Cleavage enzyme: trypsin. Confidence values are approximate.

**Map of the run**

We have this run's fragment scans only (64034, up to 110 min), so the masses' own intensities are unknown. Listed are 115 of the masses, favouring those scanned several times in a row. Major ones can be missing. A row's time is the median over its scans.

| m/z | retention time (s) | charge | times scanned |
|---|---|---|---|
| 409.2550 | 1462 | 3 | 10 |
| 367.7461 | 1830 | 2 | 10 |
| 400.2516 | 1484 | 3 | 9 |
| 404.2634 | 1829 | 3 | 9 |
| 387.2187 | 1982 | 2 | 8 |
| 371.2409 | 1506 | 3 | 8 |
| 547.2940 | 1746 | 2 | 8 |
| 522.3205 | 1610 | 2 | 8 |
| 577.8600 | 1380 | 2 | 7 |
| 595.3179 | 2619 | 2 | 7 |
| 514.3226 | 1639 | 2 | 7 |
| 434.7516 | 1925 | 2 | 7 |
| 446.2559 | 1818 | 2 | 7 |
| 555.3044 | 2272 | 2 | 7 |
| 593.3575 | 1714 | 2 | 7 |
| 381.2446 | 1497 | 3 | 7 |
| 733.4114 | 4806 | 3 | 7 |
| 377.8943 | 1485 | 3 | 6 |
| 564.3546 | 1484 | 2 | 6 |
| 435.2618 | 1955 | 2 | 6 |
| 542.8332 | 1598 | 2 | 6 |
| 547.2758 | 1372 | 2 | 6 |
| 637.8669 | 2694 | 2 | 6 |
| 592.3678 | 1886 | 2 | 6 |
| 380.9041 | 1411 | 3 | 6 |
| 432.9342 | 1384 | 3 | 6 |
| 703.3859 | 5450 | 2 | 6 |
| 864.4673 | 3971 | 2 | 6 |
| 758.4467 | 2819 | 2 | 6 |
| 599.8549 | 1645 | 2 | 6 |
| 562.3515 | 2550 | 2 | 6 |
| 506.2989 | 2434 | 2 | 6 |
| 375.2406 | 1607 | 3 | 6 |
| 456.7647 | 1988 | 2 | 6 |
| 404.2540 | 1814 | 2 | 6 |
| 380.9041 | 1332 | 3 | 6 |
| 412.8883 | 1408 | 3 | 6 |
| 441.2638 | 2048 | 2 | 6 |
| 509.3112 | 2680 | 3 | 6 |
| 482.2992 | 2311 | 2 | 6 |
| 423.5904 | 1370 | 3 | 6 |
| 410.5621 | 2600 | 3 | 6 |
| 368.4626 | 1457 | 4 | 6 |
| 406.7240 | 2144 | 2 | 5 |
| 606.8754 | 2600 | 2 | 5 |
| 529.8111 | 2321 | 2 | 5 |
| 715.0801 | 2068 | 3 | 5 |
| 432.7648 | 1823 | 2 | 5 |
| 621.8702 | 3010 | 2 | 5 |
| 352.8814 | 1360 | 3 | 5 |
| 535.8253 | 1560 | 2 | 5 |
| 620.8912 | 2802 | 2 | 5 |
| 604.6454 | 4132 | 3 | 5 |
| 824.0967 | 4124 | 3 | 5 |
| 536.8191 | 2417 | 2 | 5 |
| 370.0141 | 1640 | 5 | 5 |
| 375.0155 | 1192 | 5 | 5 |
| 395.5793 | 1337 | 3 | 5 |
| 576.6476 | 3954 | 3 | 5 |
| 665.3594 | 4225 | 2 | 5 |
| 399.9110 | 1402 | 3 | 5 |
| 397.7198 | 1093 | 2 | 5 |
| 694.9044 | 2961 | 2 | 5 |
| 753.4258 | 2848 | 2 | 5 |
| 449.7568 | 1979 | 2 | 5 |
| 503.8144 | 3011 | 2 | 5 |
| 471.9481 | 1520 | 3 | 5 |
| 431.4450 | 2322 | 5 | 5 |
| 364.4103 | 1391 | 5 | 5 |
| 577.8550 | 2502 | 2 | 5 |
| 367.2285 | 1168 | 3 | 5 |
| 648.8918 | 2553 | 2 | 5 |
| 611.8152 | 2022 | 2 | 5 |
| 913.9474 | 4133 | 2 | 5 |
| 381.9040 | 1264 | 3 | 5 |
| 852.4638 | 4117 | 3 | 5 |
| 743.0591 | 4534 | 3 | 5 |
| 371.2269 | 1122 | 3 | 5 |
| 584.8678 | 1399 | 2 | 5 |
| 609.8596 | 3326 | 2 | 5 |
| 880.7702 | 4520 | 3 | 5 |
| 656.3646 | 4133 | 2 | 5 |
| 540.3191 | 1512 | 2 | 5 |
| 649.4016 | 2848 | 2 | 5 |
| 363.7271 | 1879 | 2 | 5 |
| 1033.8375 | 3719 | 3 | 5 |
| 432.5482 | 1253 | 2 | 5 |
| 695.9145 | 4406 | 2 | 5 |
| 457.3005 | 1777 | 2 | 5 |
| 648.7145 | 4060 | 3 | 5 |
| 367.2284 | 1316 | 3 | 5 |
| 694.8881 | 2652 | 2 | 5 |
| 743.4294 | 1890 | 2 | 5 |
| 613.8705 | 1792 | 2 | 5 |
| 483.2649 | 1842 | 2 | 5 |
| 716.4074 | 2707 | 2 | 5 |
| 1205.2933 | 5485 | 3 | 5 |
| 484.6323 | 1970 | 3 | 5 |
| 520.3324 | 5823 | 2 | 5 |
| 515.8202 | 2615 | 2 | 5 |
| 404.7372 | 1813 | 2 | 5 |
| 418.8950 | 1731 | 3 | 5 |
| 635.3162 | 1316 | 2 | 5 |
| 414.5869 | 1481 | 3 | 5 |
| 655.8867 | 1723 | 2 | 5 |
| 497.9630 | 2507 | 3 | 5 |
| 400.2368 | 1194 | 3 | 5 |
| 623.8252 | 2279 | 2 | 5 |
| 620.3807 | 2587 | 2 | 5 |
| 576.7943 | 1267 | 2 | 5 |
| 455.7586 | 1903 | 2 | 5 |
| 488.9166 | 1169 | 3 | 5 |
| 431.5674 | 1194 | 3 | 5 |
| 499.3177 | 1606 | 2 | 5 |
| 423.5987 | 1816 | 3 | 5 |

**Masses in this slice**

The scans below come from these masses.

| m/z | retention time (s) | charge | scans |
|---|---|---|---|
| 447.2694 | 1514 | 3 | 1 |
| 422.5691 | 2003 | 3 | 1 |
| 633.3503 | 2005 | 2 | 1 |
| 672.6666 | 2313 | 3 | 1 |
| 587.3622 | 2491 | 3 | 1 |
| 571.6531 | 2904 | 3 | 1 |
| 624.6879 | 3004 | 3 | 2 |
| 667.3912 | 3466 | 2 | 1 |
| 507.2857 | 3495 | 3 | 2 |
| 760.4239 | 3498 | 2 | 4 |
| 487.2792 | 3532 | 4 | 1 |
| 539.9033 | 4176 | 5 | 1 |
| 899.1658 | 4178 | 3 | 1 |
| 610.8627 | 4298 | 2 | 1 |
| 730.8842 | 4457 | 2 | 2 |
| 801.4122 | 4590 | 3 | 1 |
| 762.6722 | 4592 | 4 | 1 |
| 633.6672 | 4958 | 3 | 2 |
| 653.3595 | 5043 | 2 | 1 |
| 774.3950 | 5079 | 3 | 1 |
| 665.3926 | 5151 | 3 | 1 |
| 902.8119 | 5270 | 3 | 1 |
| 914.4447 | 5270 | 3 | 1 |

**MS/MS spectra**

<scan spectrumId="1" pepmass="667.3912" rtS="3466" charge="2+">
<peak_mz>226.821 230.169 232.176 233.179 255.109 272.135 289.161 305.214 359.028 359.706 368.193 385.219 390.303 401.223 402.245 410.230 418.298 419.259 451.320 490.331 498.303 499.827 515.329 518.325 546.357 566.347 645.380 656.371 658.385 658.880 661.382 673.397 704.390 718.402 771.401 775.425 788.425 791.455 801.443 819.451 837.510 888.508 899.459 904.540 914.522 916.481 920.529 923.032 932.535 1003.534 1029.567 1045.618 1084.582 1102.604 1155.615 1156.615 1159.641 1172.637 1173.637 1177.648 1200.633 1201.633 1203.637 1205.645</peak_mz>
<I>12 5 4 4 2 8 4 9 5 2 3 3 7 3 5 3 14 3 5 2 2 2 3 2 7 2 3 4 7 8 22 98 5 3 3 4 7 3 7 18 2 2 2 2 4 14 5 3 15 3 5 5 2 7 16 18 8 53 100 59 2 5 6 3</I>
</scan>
Annotated peaks: 289.16 = y(2) +NR; 402.25 = y(3) +L; 515.33 = y(4) +L; 673.40 = y(6) +GT; 788.43 = y(7) +D; 916.48 = y(8) +Q; 418.30 = b(1) +[+304.2071]-L; 546.36 = b(2) +Q; 661.38 = b(3) +D; 718.40 = b(4) +G; 819.45 = b(5) +T; 932.54 = b(6) +L; 1045.62 = b(7) +L; 272.14 = y(2)-NH3; 385.22 = y(3)-NH3; 498.30 = y(4)-NH3; 656.37 = y(6)-NH3; 771.40 = y(7)-NH3; 899.46 = y(8)-NH3; 801.44 = b(5)-H2O; 914.52 = b(6)-H2O; 390.30 = a(1); 791.46 = a(5); 904.54 = a(6); 658.39 = prec-H2O²⁺; 658.88 = prec-NH3²⁺; 305.21 = tag ion
Best match: [+304.2071]-LQDGTLLNR
Chance of being right: 0.99
Also possible: none
Probable second peptide in the scan: [+304.2071]-NVADALDK[+304.2071]DK[+304.2071] [z=3] - 451.32 = y(1); 518.33 = b(2); 566.35 = y(2); 704.39 = b(4); 775.43 = b(5); 888.51 = b(6); 1003.53 = b(7)

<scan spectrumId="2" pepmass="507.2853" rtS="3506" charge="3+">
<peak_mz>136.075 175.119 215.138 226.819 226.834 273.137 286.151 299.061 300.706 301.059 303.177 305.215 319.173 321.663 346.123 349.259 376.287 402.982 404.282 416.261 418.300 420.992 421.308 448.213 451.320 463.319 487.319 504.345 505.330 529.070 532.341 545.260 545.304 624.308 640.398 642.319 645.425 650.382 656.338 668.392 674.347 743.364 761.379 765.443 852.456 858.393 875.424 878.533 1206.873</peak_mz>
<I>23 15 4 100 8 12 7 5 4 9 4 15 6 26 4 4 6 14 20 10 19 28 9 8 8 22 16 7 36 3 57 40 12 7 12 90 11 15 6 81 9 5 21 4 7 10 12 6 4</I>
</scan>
Annotated peaks: 175.12 = y(1) +R; 303.18 = y(2) +Q; 416.26 = y(3) +L; 545.30 = y(4) +E; 674.35 = y(5) +E; 761.38 = y(6) +S; 875.42 = y(7) +N; 418.30 = b(1) +[+304.2071]-L; 532.34 = b(2) +N; 645.43 = b(3) +L; 286.15 = y(2)-NH3; 656.34 = y(5)-H2O; 743.36 = y(6)-H2O; 858.39 = y(7)-NH3; 504.35 = a(2); 346.12 = int. SEE; 305.22 = tag ion
Best match: [+304.2071]-LNLNSEELQR
Chance of being right: 0.99
Also possible: none

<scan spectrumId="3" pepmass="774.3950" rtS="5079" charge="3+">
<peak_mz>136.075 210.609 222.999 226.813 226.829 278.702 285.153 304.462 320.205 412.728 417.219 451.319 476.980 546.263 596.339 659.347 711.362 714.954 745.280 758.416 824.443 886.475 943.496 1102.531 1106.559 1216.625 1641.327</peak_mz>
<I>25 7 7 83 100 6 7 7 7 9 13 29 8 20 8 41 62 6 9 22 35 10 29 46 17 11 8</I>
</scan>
Annotated peaks: 417.22 = y(4); 546.26 = y(5) +E; 659.35 = y(6) +I; 758.42 = y(7) +V; 886.48 = y(8) +Q; 943.50 = y(9) +G; 1106.56 = y(10) +Y; 596.34 = b(3) +[+304.2071]-YGA; 711.36 = b(4) +D; 824.44 = b(5) +I; 1102.53 = b(7) +YD; 285.15 = int. GQV; 136.08 = imm Y
Best match: [+304.2071]-YGADIYDIYGQVIEGQGR
Chance of being right: 0.99
Also possible: none

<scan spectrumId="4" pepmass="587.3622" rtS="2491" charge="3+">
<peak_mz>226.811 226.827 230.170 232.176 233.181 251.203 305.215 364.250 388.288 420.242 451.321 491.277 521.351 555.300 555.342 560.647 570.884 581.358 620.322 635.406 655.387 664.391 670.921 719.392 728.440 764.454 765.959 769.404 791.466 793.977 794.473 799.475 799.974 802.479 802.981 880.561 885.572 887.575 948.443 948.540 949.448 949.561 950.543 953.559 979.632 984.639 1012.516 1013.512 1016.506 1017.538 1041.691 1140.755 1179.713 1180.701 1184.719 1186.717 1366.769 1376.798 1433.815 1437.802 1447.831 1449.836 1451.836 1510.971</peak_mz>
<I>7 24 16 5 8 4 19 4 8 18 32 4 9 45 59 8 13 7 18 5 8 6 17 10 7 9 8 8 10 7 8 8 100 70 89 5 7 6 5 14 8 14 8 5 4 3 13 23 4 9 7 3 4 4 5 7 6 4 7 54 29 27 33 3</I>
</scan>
Annotated peaks: 451.32 = y(1) +K[+304.2071]; 1041.69 = y(4) +GTK[+304.2071]; 521.35 = y(4)²⁺; 1140.76 = y(5) +V; 570.88 = y(5)²⁺; 635.41 = y(6)²⁺ +E; 670.92 = y(7)²⁺ +A; 420.24 = b(1) +[+304.2071]-D; 491.28 = b(2) +A; 620.32 = b(3) +E; 719.39 = b(4) +V; 655.39 = b(7)²⁺ +GTK[+304.2071]; 581.36 = prec-H2O³⁺; 305.22 = tag ion
Best match: [+304.2071]-DAEVGTK[+304.2071]K[+304.2071]
Chance of being right: 0.99
Also possible: none

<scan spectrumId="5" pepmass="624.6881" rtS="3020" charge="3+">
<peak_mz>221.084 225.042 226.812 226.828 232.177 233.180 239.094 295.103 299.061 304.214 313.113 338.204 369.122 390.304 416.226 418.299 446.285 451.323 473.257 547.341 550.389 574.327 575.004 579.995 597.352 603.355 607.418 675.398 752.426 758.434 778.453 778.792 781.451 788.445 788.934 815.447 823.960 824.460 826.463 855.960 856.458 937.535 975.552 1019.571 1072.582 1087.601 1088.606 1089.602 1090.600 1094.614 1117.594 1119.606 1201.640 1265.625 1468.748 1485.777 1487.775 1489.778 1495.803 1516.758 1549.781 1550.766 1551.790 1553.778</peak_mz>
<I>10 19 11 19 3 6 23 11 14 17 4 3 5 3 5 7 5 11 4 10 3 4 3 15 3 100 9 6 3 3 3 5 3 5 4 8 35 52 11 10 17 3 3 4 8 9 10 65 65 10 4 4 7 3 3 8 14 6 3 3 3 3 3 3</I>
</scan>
Annotated peaks: 607.42 = y(2) +K[+304.2071]R; 304.21 = y(2)²⁺; 937.54 = y(5) +SQD; 418.30 = b(1) +[+304.2071]-I; 547.34 = b(2) +E; 675.40 = b(3) +Q; 1265.63 = b(8); 758.43 = b(4)-CH4SO; 1201.64 = b(8)-CH4SO; 390.30 = a(1); 603.36 = prec-CH4SO³⁺
Best match: [+304.2071]-IEQM[+15.9949]LSQDK[+304.2071]R
Chance of being right: 0.90
Also possible: none

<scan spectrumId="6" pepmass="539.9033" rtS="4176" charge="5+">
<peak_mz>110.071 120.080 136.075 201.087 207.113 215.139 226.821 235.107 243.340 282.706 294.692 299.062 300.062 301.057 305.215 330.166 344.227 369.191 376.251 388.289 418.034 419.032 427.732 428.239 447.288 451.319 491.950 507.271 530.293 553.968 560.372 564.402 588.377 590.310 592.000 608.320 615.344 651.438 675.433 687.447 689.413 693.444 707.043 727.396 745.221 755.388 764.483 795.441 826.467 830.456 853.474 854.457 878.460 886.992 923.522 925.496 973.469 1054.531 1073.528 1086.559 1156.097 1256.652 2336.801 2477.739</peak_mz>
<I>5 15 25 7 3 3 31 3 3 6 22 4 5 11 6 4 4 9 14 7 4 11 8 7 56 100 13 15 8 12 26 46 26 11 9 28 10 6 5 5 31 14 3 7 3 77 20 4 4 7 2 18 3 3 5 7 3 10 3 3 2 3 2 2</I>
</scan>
Annotated peaks: 451.32 = y(1) +K[+304.2071]; 588.38 = y(2) +H; 294.69 = y(2)²⁺; 687.45 = y(3) +V; 344.23 = y(3)²⁺; 491.95 = y(10)³⁺; 530.29 = y(11)³⁺ +N[+0.9840]; 830.46 = y(12)²⁺ +A; 553.97 = y(12)³⁺; 886.99 = y(13)²⁺ +I; 615.34 = y(14)³⁺ +A; 376.25 = b(1) +[+304.2071]-A; 447.29 = b(2) +A; 560.37 = b(3) +I; 689.41 = b(4) +E; 923.52 = b(6) +YA; 207.11 = int. YA-CO; 215.14 = int. TL; 235.11 = int. YA; 110.07 = imm H; 136.08 = imm Y; 305.22 = tag ion
Best match: [+304.2071]-AAIEYAIAN[+0.9840]DRDSVTLVHK[+304.2071]
Chance of being right: 0.85
Also possible: none of these (prob. 0.15)

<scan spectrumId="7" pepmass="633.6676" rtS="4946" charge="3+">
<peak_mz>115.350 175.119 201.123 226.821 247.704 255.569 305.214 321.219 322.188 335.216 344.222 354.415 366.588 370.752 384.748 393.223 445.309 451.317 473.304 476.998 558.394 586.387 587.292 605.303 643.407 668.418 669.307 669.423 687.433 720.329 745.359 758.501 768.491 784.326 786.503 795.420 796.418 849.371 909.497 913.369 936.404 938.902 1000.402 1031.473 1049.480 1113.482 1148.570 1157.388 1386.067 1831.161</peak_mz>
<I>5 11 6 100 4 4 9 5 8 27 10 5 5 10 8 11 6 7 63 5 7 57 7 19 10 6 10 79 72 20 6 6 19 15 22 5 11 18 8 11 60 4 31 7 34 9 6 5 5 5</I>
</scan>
Annotated peaks: 175.12 = y(1) +R; 322.19 = y(2) +F; 393.22 = y(3) +A; 669.31 = y(5) +EM[+15.9949]; 784.33 = y(6) +D; 913.37 = y(7) +E; 1000.40 = y(8) +S; 1113.48 = y(9) +L; 473.30 = b(2) +[+304.2071]-PA; 586.39 = b(3) +L; 687.43 = b(4) +T; 786.50 = b(5) +V; 605.30 = y(5)-CH4SO; 720.33 = y(6)-CH4SO; 849.37 = y(7)-CH4SO; 936.40 = y(8)-CH4SO; 1049.48 = y(9)-CH4SO; 669.42 = b(4)-H2O; 768.49 = b(5)-H2O; 445.31 = a(2); 558.39 = a(3); 201.12 = int. TV; 305.21 = tag ion
Best match: [+304.2071]-PALTVLSEDEM[+15.9949]AFR
Chance of being right: 0.99
Also possible: none

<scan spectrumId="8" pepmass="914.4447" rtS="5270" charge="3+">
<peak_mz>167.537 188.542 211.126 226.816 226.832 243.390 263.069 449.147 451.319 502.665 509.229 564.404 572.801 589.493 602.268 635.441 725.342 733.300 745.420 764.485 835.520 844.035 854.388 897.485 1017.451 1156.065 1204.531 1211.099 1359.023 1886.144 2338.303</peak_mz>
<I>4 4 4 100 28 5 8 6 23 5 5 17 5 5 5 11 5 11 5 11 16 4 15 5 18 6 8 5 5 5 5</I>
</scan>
Annotated peaks: 451.32 = y(1) +K[+304.2071]; 564.40 = y(2) +L; 635.44 = y(3) +A; 764.49 = y(4) +E; 835.52 = y(5) +A; 725.34 = b(4); 854.39 = b(5) +E; 1017.45 = b(6) +Y; 449.15 = int. WDM[+15.9949]
Best match: [+304.2071]-M[+15.9949]GSEEYWDM[+15.9949]AEGALAEALK[+304.2071]
Chance of being right: 0.90
Also possible: none

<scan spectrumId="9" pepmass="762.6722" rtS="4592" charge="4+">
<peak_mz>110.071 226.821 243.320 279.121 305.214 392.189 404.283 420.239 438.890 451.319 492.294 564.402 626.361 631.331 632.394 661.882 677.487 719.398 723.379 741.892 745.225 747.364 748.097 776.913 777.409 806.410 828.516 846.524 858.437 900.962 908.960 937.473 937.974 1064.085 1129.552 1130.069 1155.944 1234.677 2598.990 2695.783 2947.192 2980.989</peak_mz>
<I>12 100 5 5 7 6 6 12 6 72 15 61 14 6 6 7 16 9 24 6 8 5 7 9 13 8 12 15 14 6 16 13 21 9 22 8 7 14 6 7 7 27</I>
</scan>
Annotated peaks: 451.32 = y(1) +K[+304.2071]; 564.40 = y(2) +L; 677.49 = y(3) +L; 420.24 = b(1) +[+304.2071]-D; 631.33 = b(3) +PN; 626.36 = b(6)²⁺ +STK[+304.2071]; 661.88 = b(7)²⁺ +A; 719.40 = b(8)²⁺ +D; 776.91 = b(9)²⁺ +D; 858.44 = b(10)²⁺ +Y; 908.96 = b(11)²⁺ +T; 937.47 = b(12)²⁺ +G; 1129.55 = b(16)²⁺; 1234.68 = b(6)-NH3; 305.21 = tag ion; 777.41 = b(9)²⁺ M+1; 937.97 = b(12)²⁺ M+1
Best match: [+304.2071]-DPNSTK[+304.2071]ADDYTGPATDLLLK[+304.2071]
Chance of being right: 0.99
Also possible: none

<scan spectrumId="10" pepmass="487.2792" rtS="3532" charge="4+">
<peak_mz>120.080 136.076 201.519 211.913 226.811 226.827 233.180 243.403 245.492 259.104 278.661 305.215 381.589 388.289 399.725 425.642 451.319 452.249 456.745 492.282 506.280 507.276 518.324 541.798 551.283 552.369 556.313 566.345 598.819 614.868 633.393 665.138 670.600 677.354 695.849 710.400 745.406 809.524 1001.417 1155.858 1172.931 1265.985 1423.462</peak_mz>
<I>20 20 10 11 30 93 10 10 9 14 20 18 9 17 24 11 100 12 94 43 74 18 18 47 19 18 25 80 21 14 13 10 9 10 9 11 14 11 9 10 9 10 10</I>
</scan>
Annotated peaks: 451.32 = y(1) +K[+304.2071]; 566.35 = y(2) +D; 556.31 = b(2) +[+304.2071]-NH; 278.66 = b(2)²⁺; 399.73 = b(4)²⁺ +LE; 456.75 = b(5)²⁺ +N; 506.28 = b(6)²⁺ +V; 541.80 = b(7)²⁺ +A; 598.82 = b(8)²⁺ +N; 305.22 = tag ion
Best match: [+304.2071]-NHLENVANALDK[+304.2071]
Chance of being right: 0.99
Also possible: none

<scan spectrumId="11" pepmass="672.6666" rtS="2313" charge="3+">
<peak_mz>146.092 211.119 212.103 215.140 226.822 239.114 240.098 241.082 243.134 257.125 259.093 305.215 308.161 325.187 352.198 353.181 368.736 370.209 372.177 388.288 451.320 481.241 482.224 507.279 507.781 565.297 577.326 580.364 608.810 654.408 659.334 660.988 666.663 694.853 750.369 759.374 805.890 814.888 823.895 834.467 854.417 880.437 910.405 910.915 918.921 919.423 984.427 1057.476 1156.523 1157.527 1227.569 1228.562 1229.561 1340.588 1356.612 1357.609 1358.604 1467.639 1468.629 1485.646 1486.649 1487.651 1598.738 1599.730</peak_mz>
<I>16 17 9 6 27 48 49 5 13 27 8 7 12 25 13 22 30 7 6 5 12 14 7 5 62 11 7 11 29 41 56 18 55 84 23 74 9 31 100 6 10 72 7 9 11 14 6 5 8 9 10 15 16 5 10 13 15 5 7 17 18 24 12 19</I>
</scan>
Annotated peaks: 451.32 = y(1) +K[+304.2071]; 580.36 = y(2) +E; 368.74 = y(3)²⁺ +R; 507.78 = y(5)²⁺ +YD; 565.30 = y(6)²⁺ +D; 608.81 = y(7)²⁺ +S; 659.33 = y(8)²⁺ +T; 694.85 = y(9)²⁺ +A; 759.37 = y(10)²⁺ +E; 823.90 = y(11)²⁺ +E; 880.44 = y(12)²⁺ +I; 257.13 = b(2) +QQ; 370.21 = b(3) +I; 834.47 = y(4)-NH3; 750.37 = y(10)-H2O²⁺; 814.89 = y(11)-H2O²⁺; 239.11 = b(2)-H2O; 240.10 = b(2)-NH3; 352.20 = b(3)-H2O; 353.18 = b(3)-NH3; 481.24 = b(4)-H2O; 482.22 = b(4)-NH3; 984.43 = b(9)-H2O; 666.66 = prec-H2O³⁺; 215.14 = int. IE-CO; 241.08 = int. EE-H2O; 243.13 = int. IE; 259.09 = int. EE; 372.18 = int. IEE; 305.22 = tag ion
Best match: QQIEEATSDYDREK[+304.2071]
Chance of being right: 0.99
Also possible: none

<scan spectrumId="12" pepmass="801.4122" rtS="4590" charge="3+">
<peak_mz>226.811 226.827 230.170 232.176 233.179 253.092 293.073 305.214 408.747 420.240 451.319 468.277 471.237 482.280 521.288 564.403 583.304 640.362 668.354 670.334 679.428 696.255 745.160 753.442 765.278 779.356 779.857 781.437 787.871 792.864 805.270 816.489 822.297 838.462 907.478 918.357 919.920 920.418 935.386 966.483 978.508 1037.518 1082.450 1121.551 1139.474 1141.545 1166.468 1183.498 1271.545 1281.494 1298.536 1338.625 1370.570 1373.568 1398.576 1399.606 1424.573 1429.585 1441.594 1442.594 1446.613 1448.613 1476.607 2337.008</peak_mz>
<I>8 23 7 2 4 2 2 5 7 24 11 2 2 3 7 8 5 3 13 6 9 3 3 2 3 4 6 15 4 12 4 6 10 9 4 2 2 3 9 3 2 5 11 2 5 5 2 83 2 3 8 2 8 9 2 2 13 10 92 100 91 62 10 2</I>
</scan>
Annotated peaks: 451.32 = y(1) +K[+304.2071]; 564.40 = y(2) +I; 679.43 = y(3) +D; 816.49 = y(4) +H; 408.75 = y(4)²⁺; 482.28 = y(5)²⁺ +F; 468.28 = b(1) +[+304.2071]-Y; 583.30 = b(2) +D; 670.33 = b(3) +S; 966.48 = b(6) +PAQ; 1037.52 = b(7) +A; 1338.63 = b(9) +WD; 919.92 = b(13)²⁺; 305.21 = tag ion; 920.42 = b(13)²⁺ M+1
Best match: [+304.2071]-YDSPAQAWDTFHDIK[+304.2071]
Chance of being right: 0.90
Also possible: none

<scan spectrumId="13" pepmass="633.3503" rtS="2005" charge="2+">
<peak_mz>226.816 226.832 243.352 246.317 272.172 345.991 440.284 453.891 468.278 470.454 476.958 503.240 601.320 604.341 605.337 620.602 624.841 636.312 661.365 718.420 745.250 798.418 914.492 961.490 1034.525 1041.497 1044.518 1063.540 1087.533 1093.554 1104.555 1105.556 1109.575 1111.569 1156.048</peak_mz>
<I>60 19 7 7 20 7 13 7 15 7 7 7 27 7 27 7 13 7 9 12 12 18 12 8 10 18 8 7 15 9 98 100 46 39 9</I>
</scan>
Annotated peaks: 661.37 = y(6); 798.42 = y(7) +H; 468.28 = b(1) +[+304.2071]-Y; 605.34 = b(2) +H; 718.42 = b(3) +I; 440.28 = a(1); 624.84 = prec-NH3²⁺
Best match: [+304.2071]-YHIQTSGR
Chance of being right: 0.90
Also possible: none

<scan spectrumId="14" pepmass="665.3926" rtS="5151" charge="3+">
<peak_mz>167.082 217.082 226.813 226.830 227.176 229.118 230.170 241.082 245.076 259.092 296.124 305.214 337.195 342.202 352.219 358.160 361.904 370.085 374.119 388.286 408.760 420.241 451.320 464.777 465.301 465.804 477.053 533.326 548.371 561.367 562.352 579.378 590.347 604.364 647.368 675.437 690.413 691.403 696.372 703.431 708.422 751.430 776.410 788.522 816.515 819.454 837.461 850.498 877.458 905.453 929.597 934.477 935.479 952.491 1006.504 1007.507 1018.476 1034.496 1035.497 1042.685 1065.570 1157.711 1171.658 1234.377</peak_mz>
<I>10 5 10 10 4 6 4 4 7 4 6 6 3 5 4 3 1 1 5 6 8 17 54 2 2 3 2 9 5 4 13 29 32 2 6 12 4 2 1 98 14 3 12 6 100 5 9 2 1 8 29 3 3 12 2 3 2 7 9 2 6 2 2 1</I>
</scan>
Annotated peaks: 451.32 = y(1) +K[+304.2071]; 579.38 = y(2) +Q; 708.42 = y(3) +E; 837.46 = y(4) +E; 952.49 = y(5) +D; 1065.57 = y(6) +I; 420.24 = b(1) +[+304.2071]-D; 533.33 = b(2) +L; 590.35 = b(3) +G; 703.43 = b(4) +L; 816.52 = b(5) +L; 929.60 = b(6) +I; 1042.69 = b(7) +I; 1157.71 = b(8) +D; 561.37 = y(2)-H2O; 690.41 = y(3)-H2O; 819.45 = y(4)-H2O; 934.48 = y(5)-H2O; 562.35 = a(3); 675.44 = a(4); 788.52 = a(5); 217.08 = int. DE-CO; 227.18 = int. LL; 229.12 = int. ID; 241.08 = int. EE-H2O; 245.08 = int. DE; 259.09 = int. EE; 342.20 = int. IID; 358.16 = int. IDE; 374.12 = int. DEE; 305.21 = tag ion; 935.48 = y(5)-H2O M+1
Best match: [+304.2071]-DLGLLIIDEEQK[+304.2071]
Chance of being right: 0.99
Also possible: none

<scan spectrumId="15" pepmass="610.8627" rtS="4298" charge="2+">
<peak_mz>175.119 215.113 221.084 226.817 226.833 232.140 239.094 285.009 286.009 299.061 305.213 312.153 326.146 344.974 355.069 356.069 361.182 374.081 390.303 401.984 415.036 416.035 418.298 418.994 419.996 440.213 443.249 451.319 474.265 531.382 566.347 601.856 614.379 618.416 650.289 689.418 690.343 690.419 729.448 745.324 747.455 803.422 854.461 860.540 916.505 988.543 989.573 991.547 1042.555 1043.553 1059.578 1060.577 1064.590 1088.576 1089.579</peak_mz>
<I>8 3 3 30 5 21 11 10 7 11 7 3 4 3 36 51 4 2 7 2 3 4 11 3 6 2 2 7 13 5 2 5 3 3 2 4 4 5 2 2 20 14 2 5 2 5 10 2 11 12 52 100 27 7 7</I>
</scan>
Annotated peaks: 175.12 = y(1) +R; 232.14 = y(2) +G; 361.18 = y(3) +E; 474.27 = y(4) +I; 690.34 = y(6) +SE; 803.42 = y(7) +L; 418.30 = b(1) +[+304.2071]-I; 531.38 = b(2) +L; 618.42 = b(3) +S; 747.46 = b(4) +E; 860.54 = b(5) +I; 989.57 = b(6) +E; 215.11 = y(2)-NH3; 729.45 = b(4)-H2O; 390.30 = a(1); 601.86 = prec-H2O²⁺; 443.25 = int. LSEI; 305.21 = tag ion
Best match: [+304.2071]-ILSEIEGR
Chance of being right: 0.99
Also possible: none

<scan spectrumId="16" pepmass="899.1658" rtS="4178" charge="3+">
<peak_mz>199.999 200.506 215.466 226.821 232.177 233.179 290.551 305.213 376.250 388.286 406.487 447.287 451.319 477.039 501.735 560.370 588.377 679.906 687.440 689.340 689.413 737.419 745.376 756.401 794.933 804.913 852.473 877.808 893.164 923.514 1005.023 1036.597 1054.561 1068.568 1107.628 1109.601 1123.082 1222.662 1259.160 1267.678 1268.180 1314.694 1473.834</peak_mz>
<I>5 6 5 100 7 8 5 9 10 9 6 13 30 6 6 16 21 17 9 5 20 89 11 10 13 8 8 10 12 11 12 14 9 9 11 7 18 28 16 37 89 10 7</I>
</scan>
Same neutral mass as scan 6, in a different charge state and at about the same time. Recurring here: that scan's b(1), b(2), b(3), b(4), b(6), y(1), y(2) and y(3).
Annotated peaks: 451.32 = y(1) +K[+304.2071]; 588.38 = y(2) +H; 687.44 = y(3) +V; 679.91 = y(9)²⁺; 1473.83 = y(10) +D; 737.42 = y(10)²⁺; 794.93 = y(11)²⁺ +N[+0.9840]; 1068.57 = y(16)²⁺; 376.25 = b(1) +[+304.2071]-A; 447.29 = b(2) +A; 560.37 = b(3) +I; 689.41 = b(4) +E; 852.47 = b(5) +Y; 923.51 = b(6) +A; 1036.60 = b(7) +I; 1107.63 = b(8) +A; 1222.66 = b(9) +N[+0.9840]; 804.91 = b(12)²⁺ +DRD; 1005.02 = b(16)²⁺; 1054.56 = b(17)²⁺ +V; 1123.08 = b(18)²⁺ +H; 893.16 = prec-H2O³⁺; 305.21 = tag ion
Best match: [+304.2071]-AAIEYAIAN[+0.9840]DRDSVTLVHK[+304.2071]
Chance of being right: 0.99
Also possible: none

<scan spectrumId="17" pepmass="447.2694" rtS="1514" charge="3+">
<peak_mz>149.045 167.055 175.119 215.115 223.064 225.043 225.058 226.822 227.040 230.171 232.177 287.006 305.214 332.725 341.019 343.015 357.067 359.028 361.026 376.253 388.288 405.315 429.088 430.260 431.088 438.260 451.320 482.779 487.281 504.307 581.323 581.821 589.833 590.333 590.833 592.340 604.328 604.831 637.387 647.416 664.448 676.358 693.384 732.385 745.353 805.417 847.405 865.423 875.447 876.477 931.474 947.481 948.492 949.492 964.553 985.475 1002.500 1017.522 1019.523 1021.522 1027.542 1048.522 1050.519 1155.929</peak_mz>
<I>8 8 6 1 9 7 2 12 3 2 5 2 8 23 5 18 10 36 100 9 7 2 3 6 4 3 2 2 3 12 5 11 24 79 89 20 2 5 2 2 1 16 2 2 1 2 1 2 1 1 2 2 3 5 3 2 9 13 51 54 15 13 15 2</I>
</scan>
Annotated peaks: none made
Best match: no reliable match

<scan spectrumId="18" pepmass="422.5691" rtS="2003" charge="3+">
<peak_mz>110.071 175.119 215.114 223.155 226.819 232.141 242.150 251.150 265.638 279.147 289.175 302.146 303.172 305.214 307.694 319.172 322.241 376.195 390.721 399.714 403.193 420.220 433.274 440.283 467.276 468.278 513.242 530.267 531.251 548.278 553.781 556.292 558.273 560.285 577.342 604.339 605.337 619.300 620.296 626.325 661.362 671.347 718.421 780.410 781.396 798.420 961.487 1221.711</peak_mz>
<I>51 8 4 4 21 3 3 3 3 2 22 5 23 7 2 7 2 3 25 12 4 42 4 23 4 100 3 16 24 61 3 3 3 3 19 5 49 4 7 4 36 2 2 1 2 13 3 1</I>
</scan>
The same neutral mass as scan 13, in a different charge state and at about the same time. Recurring here: scan 13's b(1), b(2), b(3), y(6) and y(7).
Annotated peaks: 175.12 = y(1) +R; 232.14 = y(2) +G; 319.17 = y(3) +S; 420.22 = y(4) +T; 548.28 = y(5) +Q; 661.36 = y(6) +I; 798.42 = y(7) +H; 399.71 = y(7)²⁺; 468.28 = b(1) +[+304.2071]-Y; 605.34 = b(2) +H; 303.17 = b(2)²⁺; 718.42 = b(3) +I; 215.11 = y(2)-NH3; 302.15 = y(3)-NH3; 403.19 = y(4)-NH3; 530.27 = y(5)-H2O; 531.25 = y(5)-NH3; 265.64 = y(5)-H2O²⁺; 780.41 = y(7)-H2O; 781.40 = y(7)-NH3; 440.28 = a(1); 577.34 = a(2); 223.16 = int. HI-CO; 242.15 = int. IQ; 251.15 = int. HI; 110.07 = imm H; 305.21 = tag ion
Best match: [+304.2071]-YHIQTSGR
Chance of being right: 0.99
Also possible: none

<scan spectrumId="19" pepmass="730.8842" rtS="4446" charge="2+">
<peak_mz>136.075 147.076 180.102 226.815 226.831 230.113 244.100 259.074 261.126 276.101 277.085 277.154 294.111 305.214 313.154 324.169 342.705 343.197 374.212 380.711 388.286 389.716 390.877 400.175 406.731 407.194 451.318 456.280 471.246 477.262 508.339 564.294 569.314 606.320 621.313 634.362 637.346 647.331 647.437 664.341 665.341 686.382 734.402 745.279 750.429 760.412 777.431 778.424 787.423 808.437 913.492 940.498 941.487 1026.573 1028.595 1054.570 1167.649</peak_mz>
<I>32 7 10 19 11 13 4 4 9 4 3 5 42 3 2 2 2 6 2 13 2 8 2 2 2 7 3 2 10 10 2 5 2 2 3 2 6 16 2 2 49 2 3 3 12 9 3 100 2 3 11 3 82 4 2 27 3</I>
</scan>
Annotated peaks: 147.08 = y(1) +Q; 294.11 = y(2) +M[+15.9949]; 407.19 = y(3) +L; 477.26 = b(2) +[+304.2071]-GD; 564.29 = b(3) +S; 665.34 = b(4) +T; 778.42 = b(5) +I; 941.49 = b(6) +Y; 1054.57 = b(7) +L; 1167.65 = b(8) +L; 230.11 = y(2)-CH4SO; 276.10 = y(2)-H2O; 277.09 = y(2)-NH3; 343.20 = y(3)-CH4SO; 456.28 = y(4)-CH4SO; 647.33 = b(4)-H2O; 760.41 = b(5)-H2O; 637.35 = a(4); 750.43 = a(5); 913.49 = a(6); 1026.57 = a(7); 261.13 = int. LM[+15.9949]; 277.15 = int. IY; 374.21 = int. LLM[+15.9949]; 136.08 = imm Y; 305.21 = tag ion
Best match: [+304.2071]-GDSTIYLLM[+15.9949]Q
Chance of being right: 0.99
Also possible: none

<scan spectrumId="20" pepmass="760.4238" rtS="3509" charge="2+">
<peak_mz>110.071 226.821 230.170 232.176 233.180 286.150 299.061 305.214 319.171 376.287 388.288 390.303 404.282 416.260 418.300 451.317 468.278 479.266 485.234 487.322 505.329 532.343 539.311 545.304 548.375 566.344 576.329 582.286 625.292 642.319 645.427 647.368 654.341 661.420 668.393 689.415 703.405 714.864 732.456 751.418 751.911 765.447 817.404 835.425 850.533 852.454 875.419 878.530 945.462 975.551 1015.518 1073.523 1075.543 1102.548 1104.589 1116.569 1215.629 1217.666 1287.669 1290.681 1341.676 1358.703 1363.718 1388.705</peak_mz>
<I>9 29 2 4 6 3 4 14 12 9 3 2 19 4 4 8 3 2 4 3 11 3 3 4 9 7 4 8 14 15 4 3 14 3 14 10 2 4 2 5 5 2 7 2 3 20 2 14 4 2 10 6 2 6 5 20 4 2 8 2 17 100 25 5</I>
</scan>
Same neutral mass as scan 2, in a different charge state and at about the same time. Recurring here: scan 2's b(1), b(2), b(3), y(3), y(4) and y(7).
Annotated peaks: 416.26 = y(3) +LQR; 545.30 = y(4) +E; 875.42 = y(7) +NSE; 1102.55 = y(9) +NL; 418.30 = b(1) +[+304.2071]-L; 532.34 = b(2) +N; 645.43 = b(3) +L; 975.55 = b(6) +NSE; 1104.59 = b(7) +E; 1217.67 = b(8) +L; 286.15 = y(2)-NH3; 390.30 = a(1); 751.42 = prec-H2O²⁺; 751.91 = prec-NH3²⁺; 305.21 = tag ion
Best match: [+304.2071]-LNLNSEELQR
Chance of being right: 0.90
Also possible: none
Probable second peptide in the scan: [+304.2071]-YADYQQIQFNHDK[+304.2071] [z=3] - 451.32 = y(1); 539.31 = b(2); 566.34 = y(2); 654.34 = b(3); 703.41 = y(3); 817.40 = b(4); 945.46 = b(5); 1073.52 = b(6)

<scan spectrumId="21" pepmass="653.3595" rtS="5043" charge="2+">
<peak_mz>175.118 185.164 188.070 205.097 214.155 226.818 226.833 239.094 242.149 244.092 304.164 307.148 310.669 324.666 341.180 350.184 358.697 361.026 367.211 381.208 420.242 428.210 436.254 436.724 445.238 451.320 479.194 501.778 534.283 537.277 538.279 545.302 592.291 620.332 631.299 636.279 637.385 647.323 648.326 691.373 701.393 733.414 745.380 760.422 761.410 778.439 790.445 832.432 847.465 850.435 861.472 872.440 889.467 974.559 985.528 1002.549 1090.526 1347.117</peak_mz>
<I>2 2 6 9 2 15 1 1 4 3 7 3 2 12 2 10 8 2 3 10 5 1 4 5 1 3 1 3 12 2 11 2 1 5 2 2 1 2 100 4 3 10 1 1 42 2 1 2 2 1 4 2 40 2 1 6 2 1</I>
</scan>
Annotated peaks: 205.10 = y(1) +W; 304.16 = y(2) +V; 545.30 = y(4) +QL; 420.24 = b(1) +[+304.2071]-D; 534.28 = b(2) +N; 648.33 = b(3) +N; 761.41 = b(4) +I; 889.47 = b(5) +Q; 1002.55 = b(6) +L; 631.30 = b(3)-NH3; 872.44 = b(5)-NH3; 985.53 = b(6)-NH3; 620.33 = a(3); 733.41 = a(4); 861.47 = a(5); 974.56 = a(6); 214.16 = int. IQ-CO; 242.15 = int. IQ
Best match: [+304.2071]-DNNIQLVW
Chance of being right: 0.99
Also possible: none
Probable second peptide in the scan: [+304.2071]-MPSAVGYQPTLAEEMGVLQER [z=4] - 175.12 = y(1); 691.37 = b(4); 701.39 = y(6); 790.45 = b(5); 832.43 = y(7); 847.47 = b(6)

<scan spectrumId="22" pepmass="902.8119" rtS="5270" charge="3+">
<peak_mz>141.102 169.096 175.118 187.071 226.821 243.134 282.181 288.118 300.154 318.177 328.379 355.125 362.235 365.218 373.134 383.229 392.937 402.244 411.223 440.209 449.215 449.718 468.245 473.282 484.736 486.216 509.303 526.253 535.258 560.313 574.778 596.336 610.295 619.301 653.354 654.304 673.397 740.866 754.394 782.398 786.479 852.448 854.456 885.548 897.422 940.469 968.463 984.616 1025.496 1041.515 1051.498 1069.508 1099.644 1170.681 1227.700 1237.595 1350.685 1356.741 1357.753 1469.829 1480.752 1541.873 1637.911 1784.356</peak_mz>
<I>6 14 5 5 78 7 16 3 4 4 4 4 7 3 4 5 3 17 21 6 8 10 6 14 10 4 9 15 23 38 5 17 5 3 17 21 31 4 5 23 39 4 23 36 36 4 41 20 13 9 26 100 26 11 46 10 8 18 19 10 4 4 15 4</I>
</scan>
Annotated peaks: 175.12 = y(1) +R; 402.24 = y(4) +GVA; 473.28 = y(5) +A; 560.31 = y(6) +S; 673.40 = y(7) +I; 786.48 = y(8) +L; 885.55 = y(9) +V; 984.62 = y(10) +V; 1099.64 = y(11) +D; 1170.68 = y(12) +A; 1227.70 = y(13) +G; 1356.74 = y(14) +E; 1469.83 = y(15) +L; 1637.91 = y(17) +PA; 362.24 = b(1) +[+304.2071]-G; 509.30 = b(2) +F; 596.34 = b(3) +S; 653.35 = b(4) +G; 782.40 = b(5) +E; 897.42 = b(6) +D; 968.46 = b(7) +A; 1069.51 = b(8) +T; 1237.60 = b(10) +PA; 1350.69 = b(11) +L; 1051.50 = b(8)-H2O; 940.47 = a(7); 1041.52 = a(8); 141.10 = int. PA-CO; 169.10 = int. PA; 187.07 = int. GE; 243.13 = int. LE; 282.18 = int. PAL; 288.12 = int. DAT; 300.15 = int. LEG; 373.13 = int. GEDA; 383.23 = int. TPAL; 411.22 = int. PALE; 468.25 = int. PALEG; 1357.75 = y(14) M+1
Best match: [+304.2071]-GFSGEDATPALEGADVVLISAGVAR
Chance of being right: 0.99
Also possible: none

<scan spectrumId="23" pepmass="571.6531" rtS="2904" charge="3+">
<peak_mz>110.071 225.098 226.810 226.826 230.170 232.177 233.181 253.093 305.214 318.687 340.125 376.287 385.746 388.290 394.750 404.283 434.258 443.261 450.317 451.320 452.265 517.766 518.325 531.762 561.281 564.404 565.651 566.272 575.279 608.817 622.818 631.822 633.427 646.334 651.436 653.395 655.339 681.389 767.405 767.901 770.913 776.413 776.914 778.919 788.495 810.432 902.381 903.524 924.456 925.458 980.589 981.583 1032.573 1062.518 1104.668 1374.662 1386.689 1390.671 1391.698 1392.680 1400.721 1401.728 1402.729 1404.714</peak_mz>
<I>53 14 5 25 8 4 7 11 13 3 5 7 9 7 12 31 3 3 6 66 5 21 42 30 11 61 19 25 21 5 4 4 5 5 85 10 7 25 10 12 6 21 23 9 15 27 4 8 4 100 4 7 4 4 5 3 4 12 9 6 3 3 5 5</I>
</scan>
Annotated peaks: 451.32 = y(1) +K[+304.2071]; 564.40 = y(2) +L; 651.44 = y(3) +S; 788.50 = y(4) +H; 394.75 = y(4)²⁺; 903.52 = y(5) +D; 452.27 = y(5)²⁺; 1032.57 = y(6) +E; 655.34 = y(8)²⁺ +NY; 404.28 = b(1) +[+304.2071]-V; 518.33 = b(2) +N; 681.39 = b(3) +Y; 810.43 = b(4) +E; 925.46 = b(5) +D; 1062.52 = b(6) +H; 531.76 = b(6)²⁺; 575.28 = b(7)²⁺ +S; 631.82 = b(8)²⁺ +L; 633.43 = y(3)-H2O; 385.75 = y(4)-H2O²⁺; 443.26 = y(5)-H2O²⁺; 646.33 = y(8)-H2O²⁺; 566.27 = b(7)-H2O²⁺; 622.82 = b(8)-H2O²⁺; 376.29 = a(1); 653.40 = a(3); 565.65 = prec-H2O³⁺; 225.10 = int. HS; 253.09 = int. DH; 340.13 = int. DHS; 110.07 = imm H; 305.21 = tag ion
Best match: [+304.2071]-VNYEDHSLK[+304.2071]
Chance of being right: 0.99
Also possible: none

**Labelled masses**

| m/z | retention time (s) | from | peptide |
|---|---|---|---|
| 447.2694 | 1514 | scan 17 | not assigned |
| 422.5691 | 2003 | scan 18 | [+304.2071]-YHIQTSGR |
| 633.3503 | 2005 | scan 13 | [+304.2071]-YHIQTSGR |
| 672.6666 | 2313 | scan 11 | QQIEEATSDYDREK[+304.2071] |
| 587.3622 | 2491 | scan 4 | [+304.2071]-DAEVGTK[+304.2071]K[+304.2071] |
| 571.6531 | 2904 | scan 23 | [+304.2071]-VNYEDHSLK[+304.2071] |
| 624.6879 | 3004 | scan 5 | [+304.2071]-IEQM[+15.9949]LSQDK[+304.2071]R |
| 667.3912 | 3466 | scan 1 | [+304.2071]-LQDGTLLNR |
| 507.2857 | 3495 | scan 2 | [+304.2071]-LNLNSEELQR |
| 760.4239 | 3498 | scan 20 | [+304.2071]-LNLNSEELQR |
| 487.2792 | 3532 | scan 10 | [+304.2071]-NHLENVANALDK[+304.2071] |
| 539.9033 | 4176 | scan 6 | [+304.2071]-AAIEYAIAN[+0.9840]DRDSVTLVHK[+304.2071] |
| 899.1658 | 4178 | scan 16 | [+304.2071]-AAIEYAIAN[+0.9840]DRDSVTLVHK[+304.2071] |
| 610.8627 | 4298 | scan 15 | [+304.2071]-ILSEIEGR |
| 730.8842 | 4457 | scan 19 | [+304.2071]-GDSTIYLLM[+15.9949]Q |
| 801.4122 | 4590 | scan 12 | [+304.2071]-YDSPAQAWDTFHDIK[+304.2071] |
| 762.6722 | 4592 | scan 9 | [+304.2071]-DPNSTK[+304.2071]ADDYTGPATDLLLK[+304.2071] |
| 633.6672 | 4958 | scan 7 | [+304.2071]-PALTVLSEDEM[+15.9949]AFR |
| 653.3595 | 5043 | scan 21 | [+304.2071]-DNNIQLVW |
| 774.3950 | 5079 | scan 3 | [+304.2071]-YGADIYDIYGQVIEGQGR |
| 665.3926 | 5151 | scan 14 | [+304.2071]-DLGLLIIDEEQK[+304.2071] |
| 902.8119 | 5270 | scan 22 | [+304.2071]-GFSGEDATPALEGADVVLISAGVAR |
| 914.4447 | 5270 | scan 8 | [+304.2071]-M[+15.9949]GSEEYWDM[+15.9949]AEGALAEALK[+304.2071] |